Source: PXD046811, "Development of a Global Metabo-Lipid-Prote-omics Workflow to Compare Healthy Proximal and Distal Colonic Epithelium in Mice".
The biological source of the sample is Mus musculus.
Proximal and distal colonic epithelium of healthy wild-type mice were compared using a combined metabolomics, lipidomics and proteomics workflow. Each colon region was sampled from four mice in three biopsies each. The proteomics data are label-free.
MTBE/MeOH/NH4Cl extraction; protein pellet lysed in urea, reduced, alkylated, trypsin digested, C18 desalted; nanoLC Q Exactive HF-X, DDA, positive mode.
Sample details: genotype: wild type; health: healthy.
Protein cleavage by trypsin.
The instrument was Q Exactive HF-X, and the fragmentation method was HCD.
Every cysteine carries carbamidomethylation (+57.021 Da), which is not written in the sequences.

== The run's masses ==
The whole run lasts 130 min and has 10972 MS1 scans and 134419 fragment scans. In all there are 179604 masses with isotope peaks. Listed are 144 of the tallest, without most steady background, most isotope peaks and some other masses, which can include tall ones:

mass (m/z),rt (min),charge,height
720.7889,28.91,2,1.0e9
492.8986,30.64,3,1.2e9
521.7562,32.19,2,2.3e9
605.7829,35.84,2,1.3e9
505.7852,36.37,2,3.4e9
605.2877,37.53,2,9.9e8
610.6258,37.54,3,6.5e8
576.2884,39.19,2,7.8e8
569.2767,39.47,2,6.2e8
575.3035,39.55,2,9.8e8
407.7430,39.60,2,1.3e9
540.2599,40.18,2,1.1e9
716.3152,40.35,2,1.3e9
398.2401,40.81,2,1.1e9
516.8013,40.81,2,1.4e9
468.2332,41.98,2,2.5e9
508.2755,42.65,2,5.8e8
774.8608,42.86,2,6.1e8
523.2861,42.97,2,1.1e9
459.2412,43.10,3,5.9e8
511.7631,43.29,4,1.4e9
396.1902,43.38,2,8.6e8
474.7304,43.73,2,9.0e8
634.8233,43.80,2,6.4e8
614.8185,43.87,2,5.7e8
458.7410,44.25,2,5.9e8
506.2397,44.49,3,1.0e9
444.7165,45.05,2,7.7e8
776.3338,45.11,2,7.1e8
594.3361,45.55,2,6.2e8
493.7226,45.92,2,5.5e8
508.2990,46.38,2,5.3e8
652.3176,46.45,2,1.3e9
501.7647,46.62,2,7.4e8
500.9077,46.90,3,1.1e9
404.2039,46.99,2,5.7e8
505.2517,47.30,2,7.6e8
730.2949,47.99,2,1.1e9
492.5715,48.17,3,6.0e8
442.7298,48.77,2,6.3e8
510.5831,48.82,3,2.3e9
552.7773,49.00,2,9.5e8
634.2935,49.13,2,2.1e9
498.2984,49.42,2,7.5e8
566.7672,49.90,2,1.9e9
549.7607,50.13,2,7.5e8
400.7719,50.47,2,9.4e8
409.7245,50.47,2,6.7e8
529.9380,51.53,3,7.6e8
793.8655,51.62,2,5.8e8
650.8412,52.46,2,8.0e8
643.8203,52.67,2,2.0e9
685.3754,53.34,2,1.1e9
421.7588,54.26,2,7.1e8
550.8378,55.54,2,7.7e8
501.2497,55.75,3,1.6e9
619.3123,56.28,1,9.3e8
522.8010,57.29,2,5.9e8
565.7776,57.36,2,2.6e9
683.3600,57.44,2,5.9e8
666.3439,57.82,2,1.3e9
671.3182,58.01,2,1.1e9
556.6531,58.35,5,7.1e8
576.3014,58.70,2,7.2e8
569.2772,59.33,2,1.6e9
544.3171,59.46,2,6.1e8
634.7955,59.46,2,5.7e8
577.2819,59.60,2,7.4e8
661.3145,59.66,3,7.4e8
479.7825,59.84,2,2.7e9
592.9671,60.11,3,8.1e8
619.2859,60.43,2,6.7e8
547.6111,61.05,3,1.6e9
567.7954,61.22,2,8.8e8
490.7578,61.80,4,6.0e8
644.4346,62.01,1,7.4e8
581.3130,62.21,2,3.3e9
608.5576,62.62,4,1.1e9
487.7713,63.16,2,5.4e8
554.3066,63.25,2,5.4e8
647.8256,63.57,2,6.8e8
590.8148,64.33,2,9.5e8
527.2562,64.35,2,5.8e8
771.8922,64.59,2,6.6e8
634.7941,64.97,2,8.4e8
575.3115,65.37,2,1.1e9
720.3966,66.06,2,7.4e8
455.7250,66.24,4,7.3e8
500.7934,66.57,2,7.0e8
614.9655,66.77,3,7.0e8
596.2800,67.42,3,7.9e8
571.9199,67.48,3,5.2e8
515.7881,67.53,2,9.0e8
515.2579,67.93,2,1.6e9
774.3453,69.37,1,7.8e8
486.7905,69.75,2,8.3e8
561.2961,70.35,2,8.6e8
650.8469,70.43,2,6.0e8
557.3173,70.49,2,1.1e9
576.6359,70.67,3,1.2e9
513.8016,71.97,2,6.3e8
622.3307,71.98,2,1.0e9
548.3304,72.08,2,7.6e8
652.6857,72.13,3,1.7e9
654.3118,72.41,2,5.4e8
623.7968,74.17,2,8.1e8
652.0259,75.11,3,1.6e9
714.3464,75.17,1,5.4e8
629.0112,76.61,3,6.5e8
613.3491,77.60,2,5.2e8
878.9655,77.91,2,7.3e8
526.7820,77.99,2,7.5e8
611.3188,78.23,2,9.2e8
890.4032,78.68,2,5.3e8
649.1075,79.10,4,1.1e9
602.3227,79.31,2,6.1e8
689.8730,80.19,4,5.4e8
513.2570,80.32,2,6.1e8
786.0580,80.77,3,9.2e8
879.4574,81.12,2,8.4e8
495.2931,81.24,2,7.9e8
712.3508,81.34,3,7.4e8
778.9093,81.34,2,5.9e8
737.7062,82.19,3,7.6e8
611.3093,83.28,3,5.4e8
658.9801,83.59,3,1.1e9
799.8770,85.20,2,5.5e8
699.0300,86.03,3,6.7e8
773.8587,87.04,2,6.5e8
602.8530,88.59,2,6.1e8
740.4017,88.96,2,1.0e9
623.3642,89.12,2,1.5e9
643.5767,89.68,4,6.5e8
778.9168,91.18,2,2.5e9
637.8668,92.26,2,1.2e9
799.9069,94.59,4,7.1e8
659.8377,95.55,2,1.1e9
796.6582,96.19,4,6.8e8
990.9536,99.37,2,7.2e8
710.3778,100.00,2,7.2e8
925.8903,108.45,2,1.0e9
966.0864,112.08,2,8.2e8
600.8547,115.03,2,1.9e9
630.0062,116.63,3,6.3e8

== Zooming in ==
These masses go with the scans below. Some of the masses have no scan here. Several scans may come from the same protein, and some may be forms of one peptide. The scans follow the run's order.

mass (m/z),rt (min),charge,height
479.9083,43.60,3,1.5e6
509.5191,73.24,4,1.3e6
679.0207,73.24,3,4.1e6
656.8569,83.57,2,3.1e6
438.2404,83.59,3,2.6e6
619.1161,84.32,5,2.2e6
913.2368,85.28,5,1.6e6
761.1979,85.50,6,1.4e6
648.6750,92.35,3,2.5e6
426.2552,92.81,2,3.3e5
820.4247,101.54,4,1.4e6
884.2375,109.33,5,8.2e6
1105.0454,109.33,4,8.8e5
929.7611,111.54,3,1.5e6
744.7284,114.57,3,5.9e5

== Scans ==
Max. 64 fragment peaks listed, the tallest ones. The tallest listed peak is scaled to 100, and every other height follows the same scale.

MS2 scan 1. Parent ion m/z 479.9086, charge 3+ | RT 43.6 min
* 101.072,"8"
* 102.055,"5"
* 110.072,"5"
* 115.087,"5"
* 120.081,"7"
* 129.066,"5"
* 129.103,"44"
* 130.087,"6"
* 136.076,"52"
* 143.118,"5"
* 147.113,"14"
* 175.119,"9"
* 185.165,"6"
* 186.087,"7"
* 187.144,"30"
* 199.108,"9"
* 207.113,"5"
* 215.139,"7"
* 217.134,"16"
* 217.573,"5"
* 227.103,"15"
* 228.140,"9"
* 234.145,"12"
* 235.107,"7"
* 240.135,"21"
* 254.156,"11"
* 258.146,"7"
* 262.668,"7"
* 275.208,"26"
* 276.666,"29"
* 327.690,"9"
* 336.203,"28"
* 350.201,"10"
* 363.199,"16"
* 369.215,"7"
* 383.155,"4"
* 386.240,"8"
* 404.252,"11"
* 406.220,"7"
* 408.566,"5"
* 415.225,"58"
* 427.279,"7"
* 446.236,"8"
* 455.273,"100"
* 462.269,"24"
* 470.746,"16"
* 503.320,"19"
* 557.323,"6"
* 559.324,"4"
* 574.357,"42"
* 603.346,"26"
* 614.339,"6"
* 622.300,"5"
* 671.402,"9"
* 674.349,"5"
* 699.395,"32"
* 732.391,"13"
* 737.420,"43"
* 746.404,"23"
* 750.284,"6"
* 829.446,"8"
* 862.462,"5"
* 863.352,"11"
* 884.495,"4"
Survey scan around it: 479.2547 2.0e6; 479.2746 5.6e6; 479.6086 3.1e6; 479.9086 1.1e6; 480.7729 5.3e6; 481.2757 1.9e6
Annotation:
y4: 462.269
a2: 217.134
b7: 863.352
y1: 175.119
immonium Q: 101.072
immonium E: 102.055
Call: LMEMEQTLSSLR
Match confidence: 30%
Close rivals: another sequence or form (70%)
Probable second peptide in the scan: LRGQPFYAVEKK [z=3] - y1 147.113, y2 275.208, y3 404.252, b4 455.273, y4 503.320, y5 574.357, b6 699.395, y6 737.420, b7 862.462

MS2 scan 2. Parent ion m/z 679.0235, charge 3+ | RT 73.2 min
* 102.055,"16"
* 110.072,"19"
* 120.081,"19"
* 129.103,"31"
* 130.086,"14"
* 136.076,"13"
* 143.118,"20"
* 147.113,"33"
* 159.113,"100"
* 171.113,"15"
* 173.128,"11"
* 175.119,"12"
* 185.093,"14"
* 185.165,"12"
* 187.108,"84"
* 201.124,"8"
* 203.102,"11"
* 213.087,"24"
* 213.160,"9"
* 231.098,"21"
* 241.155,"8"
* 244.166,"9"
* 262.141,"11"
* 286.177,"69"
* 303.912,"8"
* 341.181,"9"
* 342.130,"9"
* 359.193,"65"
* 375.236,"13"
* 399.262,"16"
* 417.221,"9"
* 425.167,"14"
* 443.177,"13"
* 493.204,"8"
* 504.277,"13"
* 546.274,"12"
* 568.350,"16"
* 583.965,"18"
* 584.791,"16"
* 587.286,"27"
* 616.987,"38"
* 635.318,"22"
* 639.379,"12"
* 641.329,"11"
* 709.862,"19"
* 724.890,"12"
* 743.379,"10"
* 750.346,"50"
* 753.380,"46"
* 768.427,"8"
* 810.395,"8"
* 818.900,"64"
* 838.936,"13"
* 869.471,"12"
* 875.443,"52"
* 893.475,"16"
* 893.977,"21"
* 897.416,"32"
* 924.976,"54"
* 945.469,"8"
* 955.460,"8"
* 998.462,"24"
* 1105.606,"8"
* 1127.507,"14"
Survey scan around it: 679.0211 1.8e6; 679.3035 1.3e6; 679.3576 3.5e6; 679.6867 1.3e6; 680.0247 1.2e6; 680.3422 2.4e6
Annotation:
a2: 159.113
b2: 187.108
b3: 286.177
y3: 359.193
y15^2: 818.900
y17^2: 924.976
y16^2: 875.443
y14^2: 753.380
y17^3: 616.987
y1: 147.113
y1-H2O: 129.103
y5: 587.286
int(PD): 213.087
int(LG-CO): 143.118
y13^2: 709.862
immonium H: 110.072
y16^3: 583.965
b4: 399.262
y11^2: 584.791
int(LG): 171.113
int(PD-CO): 185.093
y1-NH3: 130.086
b16^2: 838.936
int(VL-CO): 185.165
b14^2: 724.890
y2: 262.141
y12^2: 641.329
y7: 743.379
int(VL): 213.160
y3-H2O: 341.181
y15-NH3^2: 810.395
y9: 955.460
Call: SVVLMSHLGRPDGVPMPDK
Match confidence: 99%
Probable second peptide in the scan: ETETFDMESLR [z=2] - y1 175.119, b2 231.098, y3 375.236, y4 504.277, y5 635.318, y6 750.346, y7 897.416, y8 998.462, y9 1127.507

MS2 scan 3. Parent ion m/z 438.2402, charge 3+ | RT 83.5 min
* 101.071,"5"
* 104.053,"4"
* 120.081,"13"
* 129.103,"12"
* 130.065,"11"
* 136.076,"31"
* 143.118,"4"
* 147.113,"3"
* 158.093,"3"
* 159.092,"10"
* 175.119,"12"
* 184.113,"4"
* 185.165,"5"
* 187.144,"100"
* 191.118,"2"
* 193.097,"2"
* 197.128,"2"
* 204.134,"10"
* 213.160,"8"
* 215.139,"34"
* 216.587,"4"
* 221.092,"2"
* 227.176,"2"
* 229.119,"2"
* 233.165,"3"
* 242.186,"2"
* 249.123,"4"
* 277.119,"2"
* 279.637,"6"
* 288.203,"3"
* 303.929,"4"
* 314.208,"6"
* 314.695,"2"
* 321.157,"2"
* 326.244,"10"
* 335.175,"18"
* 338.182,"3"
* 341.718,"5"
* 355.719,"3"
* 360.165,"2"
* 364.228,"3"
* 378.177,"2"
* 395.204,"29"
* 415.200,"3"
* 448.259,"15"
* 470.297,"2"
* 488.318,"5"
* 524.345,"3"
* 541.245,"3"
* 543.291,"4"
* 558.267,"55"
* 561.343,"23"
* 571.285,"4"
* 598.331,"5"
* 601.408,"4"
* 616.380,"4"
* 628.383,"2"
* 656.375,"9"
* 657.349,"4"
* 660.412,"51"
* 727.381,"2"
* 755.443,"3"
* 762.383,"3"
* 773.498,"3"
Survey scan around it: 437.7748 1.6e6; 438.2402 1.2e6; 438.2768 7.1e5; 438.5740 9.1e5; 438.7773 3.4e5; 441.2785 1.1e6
Annotation:
y4: 558.267
immonium Y: 136.076
y3: 395.204
y1: 175.119
immonium W: 159.092
b5: 656.375
y4^2: 279.637
int(KLDW): 543.291
y4-NH3: 541.245
int(LDW): 415.200
b6: 755.443
y1-NH3: 158.093
y2: 338.182
b2: 242.186
b4: 470.297
y2-NH3: 321.157
a5: 628.383
y3-NH3: 378.177
Call: LKLDWVYGYR
Match confidence: 99%
Probable second peptide in the scan: TLVLLMGK [z=2] - y1 147.113, y2 204.134, b2 215.139, b3 314.208, y3 335.175, y4 448.259, y5 561.343, y6 660.412, y7 773.498

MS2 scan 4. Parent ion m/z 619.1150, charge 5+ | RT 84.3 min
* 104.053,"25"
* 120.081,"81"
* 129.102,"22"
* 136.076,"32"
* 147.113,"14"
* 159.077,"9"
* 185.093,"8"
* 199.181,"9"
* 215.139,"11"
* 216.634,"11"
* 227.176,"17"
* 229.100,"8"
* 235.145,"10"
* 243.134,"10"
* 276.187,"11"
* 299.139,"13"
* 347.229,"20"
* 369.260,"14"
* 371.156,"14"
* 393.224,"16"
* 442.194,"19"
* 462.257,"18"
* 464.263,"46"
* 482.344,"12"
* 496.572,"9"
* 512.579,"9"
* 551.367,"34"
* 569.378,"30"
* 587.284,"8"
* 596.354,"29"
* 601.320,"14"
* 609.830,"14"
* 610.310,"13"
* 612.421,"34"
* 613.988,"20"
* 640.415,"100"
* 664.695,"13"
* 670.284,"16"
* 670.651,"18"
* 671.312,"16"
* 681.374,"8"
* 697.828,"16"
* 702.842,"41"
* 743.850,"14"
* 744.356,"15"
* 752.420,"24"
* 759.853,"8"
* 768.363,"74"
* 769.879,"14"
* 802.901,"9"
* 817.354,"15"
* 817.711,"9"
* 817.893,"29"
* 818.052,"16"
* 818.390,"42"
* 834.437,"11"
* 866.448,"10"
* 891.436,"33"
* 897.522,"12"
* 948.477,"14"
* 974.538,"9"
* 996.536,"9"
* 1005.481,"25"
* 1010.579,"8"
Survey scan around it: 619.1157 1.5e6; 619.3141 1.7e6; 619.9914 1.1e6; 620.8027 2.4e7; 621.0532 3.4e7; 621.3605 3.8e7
Annotation: none made
Call: none found

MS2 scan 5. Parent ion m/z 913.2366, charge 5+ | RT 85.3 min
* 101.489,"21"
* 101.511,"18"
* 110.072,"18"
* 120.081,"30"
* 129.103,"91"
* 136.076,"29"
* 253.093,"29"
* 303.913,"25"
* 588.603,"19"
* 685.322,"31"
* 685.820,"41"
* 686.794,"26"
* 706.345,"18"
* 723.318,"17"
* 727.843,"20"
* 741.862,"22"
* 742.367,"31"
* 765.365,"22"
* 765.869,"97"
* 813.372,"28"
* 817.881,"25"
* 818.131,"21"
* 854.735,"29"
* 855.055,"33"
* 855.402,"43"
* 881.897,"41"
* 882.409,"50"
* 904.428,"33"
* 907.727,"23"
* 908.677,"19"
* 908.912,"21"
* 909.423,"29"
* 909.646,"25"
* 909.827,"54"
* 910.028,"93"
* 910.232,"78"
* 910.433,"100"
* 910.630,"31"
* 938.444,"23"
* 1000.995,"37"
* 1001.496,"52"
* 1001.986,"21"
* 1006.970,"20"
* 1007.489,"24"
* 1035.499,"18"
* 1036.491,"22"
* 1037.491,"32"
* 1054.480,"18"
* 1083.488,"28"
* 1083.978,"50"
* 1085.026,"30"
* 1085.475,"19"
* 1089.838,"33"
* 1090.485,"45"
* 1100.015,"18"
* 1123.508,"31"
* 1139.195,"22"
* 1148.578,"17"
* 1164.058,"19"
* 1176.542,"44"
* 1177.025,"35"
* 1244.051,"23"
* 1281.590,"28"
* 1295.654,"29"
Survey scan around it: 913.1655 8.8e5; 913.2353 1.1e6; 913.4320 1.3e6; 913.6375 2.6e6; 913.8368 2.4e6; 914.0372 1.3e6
Annotation:
precursor-NH3^5 iso3: 910.433
precursor-NH3^5 iso1: 910.028
y1-H2O: 129.103
precursor-NH3^5 iso2: 910.232
precursor-NH3^5: 909.827
b17^2 iso1: 1001.496
y21^2: 1176.542
y16^2: 881.897
b17^2: 1000.995
y29^3: 1089.838
y10: 1123.508
immonium F: 120.081
y23^3: 854.735
immonium Y: 136.076
b11: 1295.654
y15^2: 813.372
y23^2: 1281.590
precursor-H2O^5: 909.646
y17^2: 938.444
y9: 1036.491
y13^2: 727.843
y19^2: 1054.480
int(PDKTTY): 706.345
b9: 1035.499
immonium H: 110.072
b10: 1148.578
Call: KVVSCLSTCIFPDKTTYPIDETMIHNGPPHSSNFGYSYAK
Match confidence: 90%

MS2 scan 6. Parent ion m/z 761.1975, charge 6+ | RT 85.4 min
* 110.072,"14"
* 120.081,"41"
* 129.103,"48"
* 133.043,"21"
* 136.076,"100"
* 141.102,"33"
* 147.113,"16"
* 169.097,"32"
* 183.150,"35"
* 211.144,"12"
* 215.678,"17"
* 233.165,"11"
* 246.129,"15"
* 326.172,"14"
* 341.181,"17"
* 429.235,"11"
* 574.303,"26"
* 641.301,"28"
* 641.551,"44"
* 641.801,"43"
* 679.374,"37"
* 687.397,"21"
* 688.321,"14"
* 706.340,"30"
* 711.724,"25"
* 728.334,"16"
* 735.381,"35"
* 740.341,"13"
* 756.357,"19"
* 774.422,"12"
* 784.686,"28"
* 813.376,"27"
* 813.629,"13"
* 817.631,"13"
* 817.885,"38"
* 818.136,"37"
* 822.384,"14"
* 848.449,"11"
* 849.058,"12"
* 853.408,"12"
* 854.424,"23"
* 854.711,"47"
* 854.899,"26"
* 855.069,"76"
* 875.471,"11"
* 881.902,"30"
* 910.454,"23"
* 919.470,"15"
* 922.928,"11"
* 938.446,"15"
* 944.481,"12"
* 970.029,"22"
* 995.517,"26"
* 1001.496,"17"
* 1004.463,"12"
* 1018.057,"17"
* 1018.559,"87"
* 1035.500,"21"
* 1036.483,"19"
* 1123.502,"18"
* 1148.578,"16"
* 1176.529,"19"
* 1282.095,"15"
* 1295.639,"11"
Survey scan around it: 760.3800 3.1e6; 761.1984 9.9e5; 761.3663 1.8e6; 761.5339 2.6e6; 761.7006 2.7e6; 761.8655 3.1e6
The same neutral mass as scan 5, at another charge and at about the same time. Recurring here: scan 5's b10, b11, y9, y10, y15^2, y16^2, y17^2 and y21^2.
Annotation:
immonium Y: 136.076
y1-H2O: 129.103
immonium F: 120.081
y16^2: 881.902
int(PDKTTY): 706.340
y21^3: 784.686
y15^2: 813.376
b5: 574.303
b16-H2O^2: 910.454
b6: 687.397
immonium C(cam): 133.043
b9: 1035.500
y14^2: 756.357
y21^2: 1176.529
y9: 1036.483
y10: 1123.502
int(PDK): 341.181
y1: 147.113
b10: 1148.578
b16^2: 919.470
y17^2: 938.446
immonium H: 110.072
y6: 688.321
int(PID): 326.172
y22^3: 822.384
b7: 774.422
b2-NH3: 211.144
b8: 875.471
b11: 1295.639
b8-H2O^2: 429.235
Call: KVVSCLSTCIFPDKTTYPIDETMIHNGPPHSSNFGYSYAK
Match confidence: 90%

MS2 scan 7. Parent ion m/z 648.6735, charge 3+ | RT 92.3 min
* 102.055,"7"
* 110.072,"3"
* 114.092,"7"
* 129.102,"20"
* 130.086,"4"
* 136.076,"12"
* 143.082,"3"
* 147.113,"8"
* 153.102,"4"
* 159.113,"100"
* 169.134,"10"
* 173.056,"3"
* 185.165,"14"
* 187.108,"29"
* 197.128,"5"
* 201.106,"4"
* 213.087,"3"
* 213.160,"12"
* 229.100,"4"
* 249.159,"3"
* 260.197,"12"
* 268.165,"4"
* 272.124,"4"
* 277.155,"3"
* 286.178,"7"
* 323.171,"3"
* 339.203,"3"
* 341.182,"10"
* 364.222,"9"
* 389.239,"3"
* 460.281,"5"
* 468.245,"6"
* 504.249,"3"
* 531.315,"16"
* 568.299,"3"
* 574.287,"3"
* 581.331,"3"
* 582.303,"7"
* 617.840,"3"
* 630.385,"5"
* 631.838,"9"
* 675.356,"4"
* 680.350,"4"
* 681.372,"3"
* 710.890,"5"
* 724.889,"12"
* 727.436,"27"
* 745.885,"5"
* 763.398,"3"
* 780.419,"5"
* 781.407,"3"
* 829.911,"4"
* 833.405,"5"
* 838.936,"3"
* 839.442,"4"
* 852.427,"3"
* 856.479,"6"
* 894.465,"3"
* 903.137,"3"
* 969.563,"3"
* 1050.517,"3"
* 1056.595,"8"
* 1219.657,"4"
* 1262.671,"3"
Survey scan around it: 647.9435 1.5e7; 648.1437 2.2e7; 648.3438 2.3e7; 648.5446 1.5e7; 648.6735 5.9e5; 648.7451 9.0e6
Annotation:
y7: 727.436
a2: 129.102
y5: 531.315
immonium Y: 136.076
y2: 260.197
int(PDK): 341.182
y7^2: 364.222
y1: 147.113
y10: 1056.595
immonium E: 102.055
int(PVAAE): 468.245
y8: 856.479
y4: 460.281
y6: 630.385
y14^2: 780.419
int(AAE): 272.124
y11: 1219.657
y1-NH3: 130.086
int(PVA): 268.165
y9: 969.563
int(PDKY): 504.249
int(PVAAEL): 581.331
y3: 389.239
int(PVAA): 339.203
y16^2: 894.465
Call: GVPMPDKYSLEPVAAELK
Match confidence: 99%

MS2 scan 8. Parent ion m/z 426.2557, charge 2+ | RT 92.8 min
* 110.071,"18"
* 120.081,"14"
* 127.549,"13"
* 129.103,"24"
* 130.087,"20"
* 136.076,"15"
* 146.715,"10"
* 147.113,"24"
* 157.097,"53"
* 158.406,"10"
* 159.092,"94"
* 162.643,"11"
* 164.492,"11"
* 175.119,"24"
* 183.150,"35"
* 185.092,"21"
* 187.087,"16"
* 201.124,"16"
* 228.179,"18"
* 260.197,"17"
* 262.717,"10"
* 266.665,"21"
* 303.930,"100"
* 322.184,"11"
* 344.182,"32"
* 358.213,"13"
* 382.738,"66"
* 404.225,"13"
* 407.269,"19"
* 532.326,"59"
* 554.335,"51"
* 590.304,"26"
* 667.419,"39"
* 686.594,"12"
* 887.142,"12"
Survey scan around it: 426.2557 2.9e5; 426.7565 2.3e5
Annotation:
y6^2: 382.738
a2: 157.097
y4: 554.335
y5: 667.419
y1: 147.113
y1-H2O: 129.103
b2: 185.092
y1-NH3: 130.087
y3: 407.269
y2: 260.197
immonium F: 120.081
int(PLF): 358.213
Call: SPLFFLK
Match confidence: 99%

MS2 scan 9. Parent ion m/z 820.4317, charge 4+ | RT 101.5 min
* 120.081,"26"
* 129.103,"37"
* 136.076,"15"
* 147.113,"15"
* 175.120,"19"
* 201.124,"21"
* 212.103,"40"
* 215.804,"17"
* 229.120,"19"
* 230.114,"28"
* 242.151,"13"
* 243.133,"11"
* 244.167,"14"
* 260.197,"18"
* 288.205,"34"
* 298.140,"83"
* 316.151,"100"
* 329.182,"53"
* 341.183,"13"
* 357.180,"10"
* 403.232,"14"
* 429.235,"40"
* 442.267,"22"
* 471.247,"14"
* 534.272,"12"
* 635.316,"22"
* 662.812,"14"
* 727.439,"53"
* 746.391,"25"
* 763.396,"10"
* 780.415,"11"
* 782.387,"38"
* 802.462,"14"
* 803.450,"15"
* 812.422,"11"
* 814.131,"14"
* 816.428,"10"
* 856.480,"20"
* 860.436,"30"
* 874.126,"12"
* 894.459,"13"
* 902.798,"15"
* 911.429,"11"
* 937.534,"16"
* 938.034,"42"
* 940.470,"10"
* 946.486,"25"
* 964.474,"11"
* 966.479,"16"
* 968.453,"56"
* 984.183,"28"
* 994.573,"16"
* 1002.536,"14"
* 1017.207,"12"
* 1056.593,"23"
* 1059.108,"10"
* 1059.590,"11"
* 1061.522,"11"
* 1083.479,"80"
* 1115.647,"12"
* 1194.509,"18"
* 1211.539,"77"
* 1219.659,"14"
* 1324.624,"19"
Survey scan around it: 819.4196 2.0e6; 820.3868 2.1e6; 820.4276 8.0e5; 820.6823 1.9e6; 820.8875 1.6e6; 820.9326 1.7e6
Annotation:
y7: 727.439
b3: 329.182
b2-H2O: 212.103
y1-H2O: 129.103
b16^2: 860.436
b2: 230.114
y27^3: 984.183
y26^3: 946.486
b14^2: 746.391
y10: 1056.593
b4: 442.267
y8: 856.480
y2: 260.197
b18^2: 966.479
y25^3: 902.798
y1: 147.113
immonium Y: 136.076
y11: 1219.659
int(PDK): 341.183
int(VAA): 242.151
y16^2: 894.459
y28^3: 1017.207
y14^2: 780.415
b26^3: 940.470
Call: [Carbamyl]-SVVLMSHLGRPDGVPMPDKYSLEPVAAELK
Match confidence: 35%
Close rivals: another sequence or form (65%)

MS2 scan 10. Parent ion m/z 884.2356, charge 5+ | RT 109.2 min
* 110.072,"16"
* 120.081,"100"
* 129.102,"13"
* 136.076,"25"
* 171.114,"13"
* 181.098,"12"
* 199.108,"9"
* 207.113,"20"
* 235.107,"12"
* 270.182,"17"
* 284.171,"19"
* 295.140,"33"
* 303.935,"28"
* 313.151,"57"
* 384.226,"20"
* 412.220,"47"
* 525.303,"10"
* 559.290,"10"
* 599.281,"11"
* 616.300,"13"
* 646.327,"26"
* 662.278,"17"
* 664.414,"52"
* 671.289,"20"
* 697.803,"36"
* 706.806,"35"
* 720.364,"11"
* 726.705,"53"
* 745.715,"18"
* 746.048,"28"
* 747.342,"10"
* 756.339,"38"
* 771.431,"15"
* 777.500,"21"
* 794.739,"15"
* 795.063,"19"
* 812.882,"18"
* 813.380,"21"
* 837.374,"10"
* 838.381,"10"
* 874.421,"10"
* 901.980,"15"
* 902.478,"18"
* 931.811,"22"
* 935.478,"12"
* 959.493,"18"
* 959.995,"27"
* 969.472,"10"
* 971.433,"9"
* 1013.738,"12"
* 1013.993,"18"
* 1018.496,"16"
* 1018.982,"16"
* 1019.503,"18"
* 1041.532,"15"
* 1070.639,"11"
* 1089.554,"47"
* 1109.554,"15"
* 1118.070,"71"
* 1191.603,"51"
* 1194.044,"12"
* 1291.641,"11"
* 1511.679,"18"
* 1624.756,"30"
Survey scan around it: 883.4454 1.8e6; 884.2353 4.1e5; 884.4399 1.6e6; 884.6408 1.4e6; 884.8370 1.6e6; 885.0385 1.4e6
Annotation:
immonium F: 120.081
y20^2: 1118.070
int(PTN): 313.151
y19^3: 726.705
y6: 664.414
y21^2: 1191.603
y19^2: 1089.554
int(PTNV): 412.220
b13^2: 756.339
b12-H2O^2: 697.803
b12^2: 706.806
int(PTN-H2O): 295.140
b14: 1624.756
y20^3 iso1: 746.048
y17^2 iso1: 959.995
immonium Y: 136.076
y25^3: 931.811
b14^2 iso1: 813.380
y7: 777.500
a2: 207.113
b11^2: 671.289
y2: 284.171
b14^2: 812.882
y16^2 iso1: 902.478
y17^2: 959.493
y20^3: 745.715
b13: 1511.679
b11-H2O^2: 662.278
b18^2: 1018.496
immonium H: 110.072
y21^3: 794.739
y20-NH3^2: 1109.554
y14^2: 771.431
y16^2: 901.980
int(AV): 171.114
y1-H2O: 129.102
b2: 235.107
int(PT-H2O): 181.098
y10: 1070.639
int(PTNVF): 559.290
b13-H2O^2: 747.342
int(PT): 199.108
Call: AYFQQHGCTFTAVIPTNVFGPYDNFNIEDGHVLPGLIHK
Match confidence: 90%

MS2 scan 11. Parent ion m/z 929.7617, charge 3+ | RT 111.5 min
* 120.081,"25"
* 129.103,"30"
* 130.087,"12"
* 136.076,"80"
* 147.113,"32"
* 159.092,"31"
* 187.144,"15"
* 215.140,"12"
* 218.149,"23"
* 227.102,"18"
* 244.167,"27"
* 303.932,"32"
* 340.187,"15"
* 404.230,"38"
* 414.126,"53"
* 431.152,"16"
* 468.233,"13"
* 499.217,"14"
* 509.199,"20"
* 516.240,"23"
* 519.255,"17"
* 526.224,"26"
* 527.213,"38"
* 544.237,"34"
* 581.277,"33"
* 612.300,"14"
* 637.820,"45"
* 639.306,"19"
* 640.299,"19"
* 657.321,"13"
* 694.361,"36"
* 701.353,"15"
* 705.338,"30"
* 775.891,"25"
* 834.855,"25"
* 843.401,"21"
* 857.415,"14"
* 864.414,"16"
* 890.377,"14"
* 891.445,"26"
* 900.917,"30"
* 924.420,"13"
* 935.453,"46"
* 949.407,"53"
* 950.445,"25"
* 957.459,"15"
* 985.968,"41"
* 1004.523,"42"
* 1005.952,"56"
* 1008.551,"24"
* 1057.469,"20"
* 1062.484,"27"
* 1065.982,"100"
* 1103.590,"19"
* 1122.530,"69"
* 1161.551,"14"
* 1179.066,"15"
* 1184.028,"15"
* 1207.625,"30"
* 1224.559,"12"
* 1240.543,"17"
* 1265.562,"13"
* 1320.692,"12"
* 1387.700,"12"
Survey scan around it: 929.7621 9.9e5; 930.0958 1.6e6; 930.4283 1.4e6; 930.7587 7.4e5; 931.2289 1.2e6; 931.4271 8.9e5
Annotation:
y18^2: 1065.982
y19^2: 1122.530
b5-NH3: 414.126
y8: 1004.523
y17^2: 985.968
y3: 404.230
b6-NH3: 527.213
b6: 544.237
y1: 147.113
immonium W: 159.092
y15^2: 900.917
y1-H2O: 129.103
y5: 705.338
y7: 891.445
b6-H2O: 526.224
y16^2: 950.445
a6: 516.240
y2: 218.149
y14^2: 843.401
y18-NH3^2: 1057.469
b7-NH3: 640.299
b7-H2O: 639.306
y9: 1103.590
y4: 519.255
b5: 431.152
y20^2: 1179.066
b7: 657.321
y1-NH3: 130.087
Call: SN[Deamidated]GGNLLCAVDESNDHVLSVWDWAK
Match confidence: 98%

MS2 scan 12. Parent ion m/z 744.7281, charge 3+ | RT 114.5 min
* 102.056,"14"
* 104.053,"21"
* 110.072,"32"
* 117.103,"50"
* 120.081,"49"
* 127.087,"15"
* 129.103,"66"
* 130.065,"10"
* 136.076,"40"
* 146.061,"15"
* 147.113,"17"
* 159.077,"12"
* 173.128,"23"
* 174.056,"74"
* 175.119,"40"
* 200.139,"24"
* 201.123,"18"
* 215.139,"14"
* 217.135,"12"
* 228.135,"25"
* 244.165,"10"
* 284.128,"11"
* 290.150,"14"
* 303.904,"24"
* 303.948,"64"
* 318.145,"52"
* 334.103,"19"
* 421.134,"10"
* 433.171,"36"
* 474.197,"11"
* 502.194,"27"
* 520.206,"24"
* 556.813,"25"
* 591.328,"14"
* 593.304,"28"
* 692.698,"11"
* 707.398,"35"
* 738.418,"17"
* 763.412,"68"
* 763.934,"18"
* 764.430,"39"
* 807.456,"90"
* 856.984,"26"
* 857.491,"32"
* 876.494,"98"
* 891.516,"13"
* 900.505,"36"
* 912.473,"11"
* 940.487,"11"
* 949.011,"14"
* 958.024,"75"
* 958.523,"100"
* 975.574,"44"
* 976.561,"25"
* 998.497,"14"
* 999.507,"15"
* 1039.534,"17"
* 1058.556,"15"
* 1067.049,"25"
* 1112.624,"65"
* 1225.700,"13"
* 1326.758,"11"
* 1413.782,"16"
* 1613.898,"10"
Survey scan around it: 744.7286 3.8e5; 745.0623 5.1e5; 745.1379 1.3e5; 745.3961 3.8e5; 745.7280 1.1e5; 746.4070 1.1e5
Annotation:
y9-NH3: 958.523
y8: 876.494
y15^2: 807.456
y18^2: 958.024
y7: 763.412
y10: 1112.624
b2: 318.145
immonium F: 120.081
y9: 975.574
y1: 175.119
y17^2: 900.505
b3: 433.171
y13^2: 707.398
y16^2 iso1: 857.491
immonium H: 110.072
y5: 593.304
b4-H2O: 502.194
y16^2: 856.984
int(GLG): 228.135
y10^2: 556.813
y19^2: 1067.049
b4: 520.206
int(SL-CO): 173.128
int(W[Dioxidation]D): 334.103
y14^2: 763.934
int(SL): 201.123
y13: 1413.782
y19-NH3^2: 1058.556
y18-H2O^2: 949.011
int(TL): 215.139
y2: 290.150
y11: 1225.700
y12: 1326.758
y15: 1613.898
int(W[Dioxidation]DS): 421.134
Call: VW[Dioxidation]DSVSLSTLHVLGLGVFDR
Match confidence: 90%

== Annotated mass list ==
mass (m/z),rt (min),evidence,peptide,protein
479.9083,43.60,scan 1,LMEMEQTLSSLR (only a guess),"Abca8b, if the peptide is right"
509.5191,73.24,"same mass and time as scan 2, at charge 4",SVVLMSHLGRPDGVPMPDK,Pgk1
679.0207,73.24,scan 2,SVVLMSHLGRPDGVPMPDK,Pgk1
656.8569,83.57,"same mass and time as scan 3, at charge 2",LKLDWVYGYR,Eml2
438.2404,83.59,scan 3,LKLDWVYGYR,Eml2
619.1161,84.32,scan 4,not assigned,-
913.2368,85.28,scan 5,KVVSCLSTCIFPDKTTYPIDETMIHNGPPHSSNFGYSYAK,Gfus
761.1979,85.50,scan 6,KVVSCLSTCIFPDKTTYPIDETMIHNGPPHSSNFGYSYAK,Gfus
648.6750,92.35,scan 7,GVPMPDKYSLEPVAAELK,Pgk1
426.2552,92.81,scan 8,SPLFFLK,Abca8b (or a close relative)
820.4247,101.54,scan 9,[Carbamyl]-SVVLMSHLGRPDGVPMPDKYSLEPVAAELK (only a guess),"Pgk1, if the peptide is right"
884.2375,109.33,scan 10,AYFQQHGCTFTAVIPTNVFGPYDNFNIEDGHVLPGLIHK,Gfus
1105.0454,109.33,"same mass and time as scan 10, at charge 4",AYFQQHGCTFTAVIPTNVFGPYDNFNIEDGHVLPGLIHK,Gfus
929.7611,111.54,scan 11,SN[Deamidated]GGNLLCAVDESNDHVLSVWDWAK,Eml2
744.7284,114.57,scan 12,VW[Dioxidation]DSVSLSTLHVLGLGVFDR,Eml2

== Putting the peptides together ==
- Scans 2 and 7: 2 peptides of Phosphoglycerate kinase 1 (Pgk1, P09411). These scans cover residues 57-86 of its 417 residues. Scan 9 may belong here too.
- Scans 3, 11 and 12: 3 peptides of Echinoderm microtubule-associated protein-like 2 (Eml2, Q7TNG5). These scans cover residues 55-64, 141-160 and 170-194 of its 649 residues.
- Scans 5, 6 and 10: 2 peptides of GDP-L-fucose synthase (Gfus, P23591). These scans cover residues 108-147 and 156-194 of its 321 residues.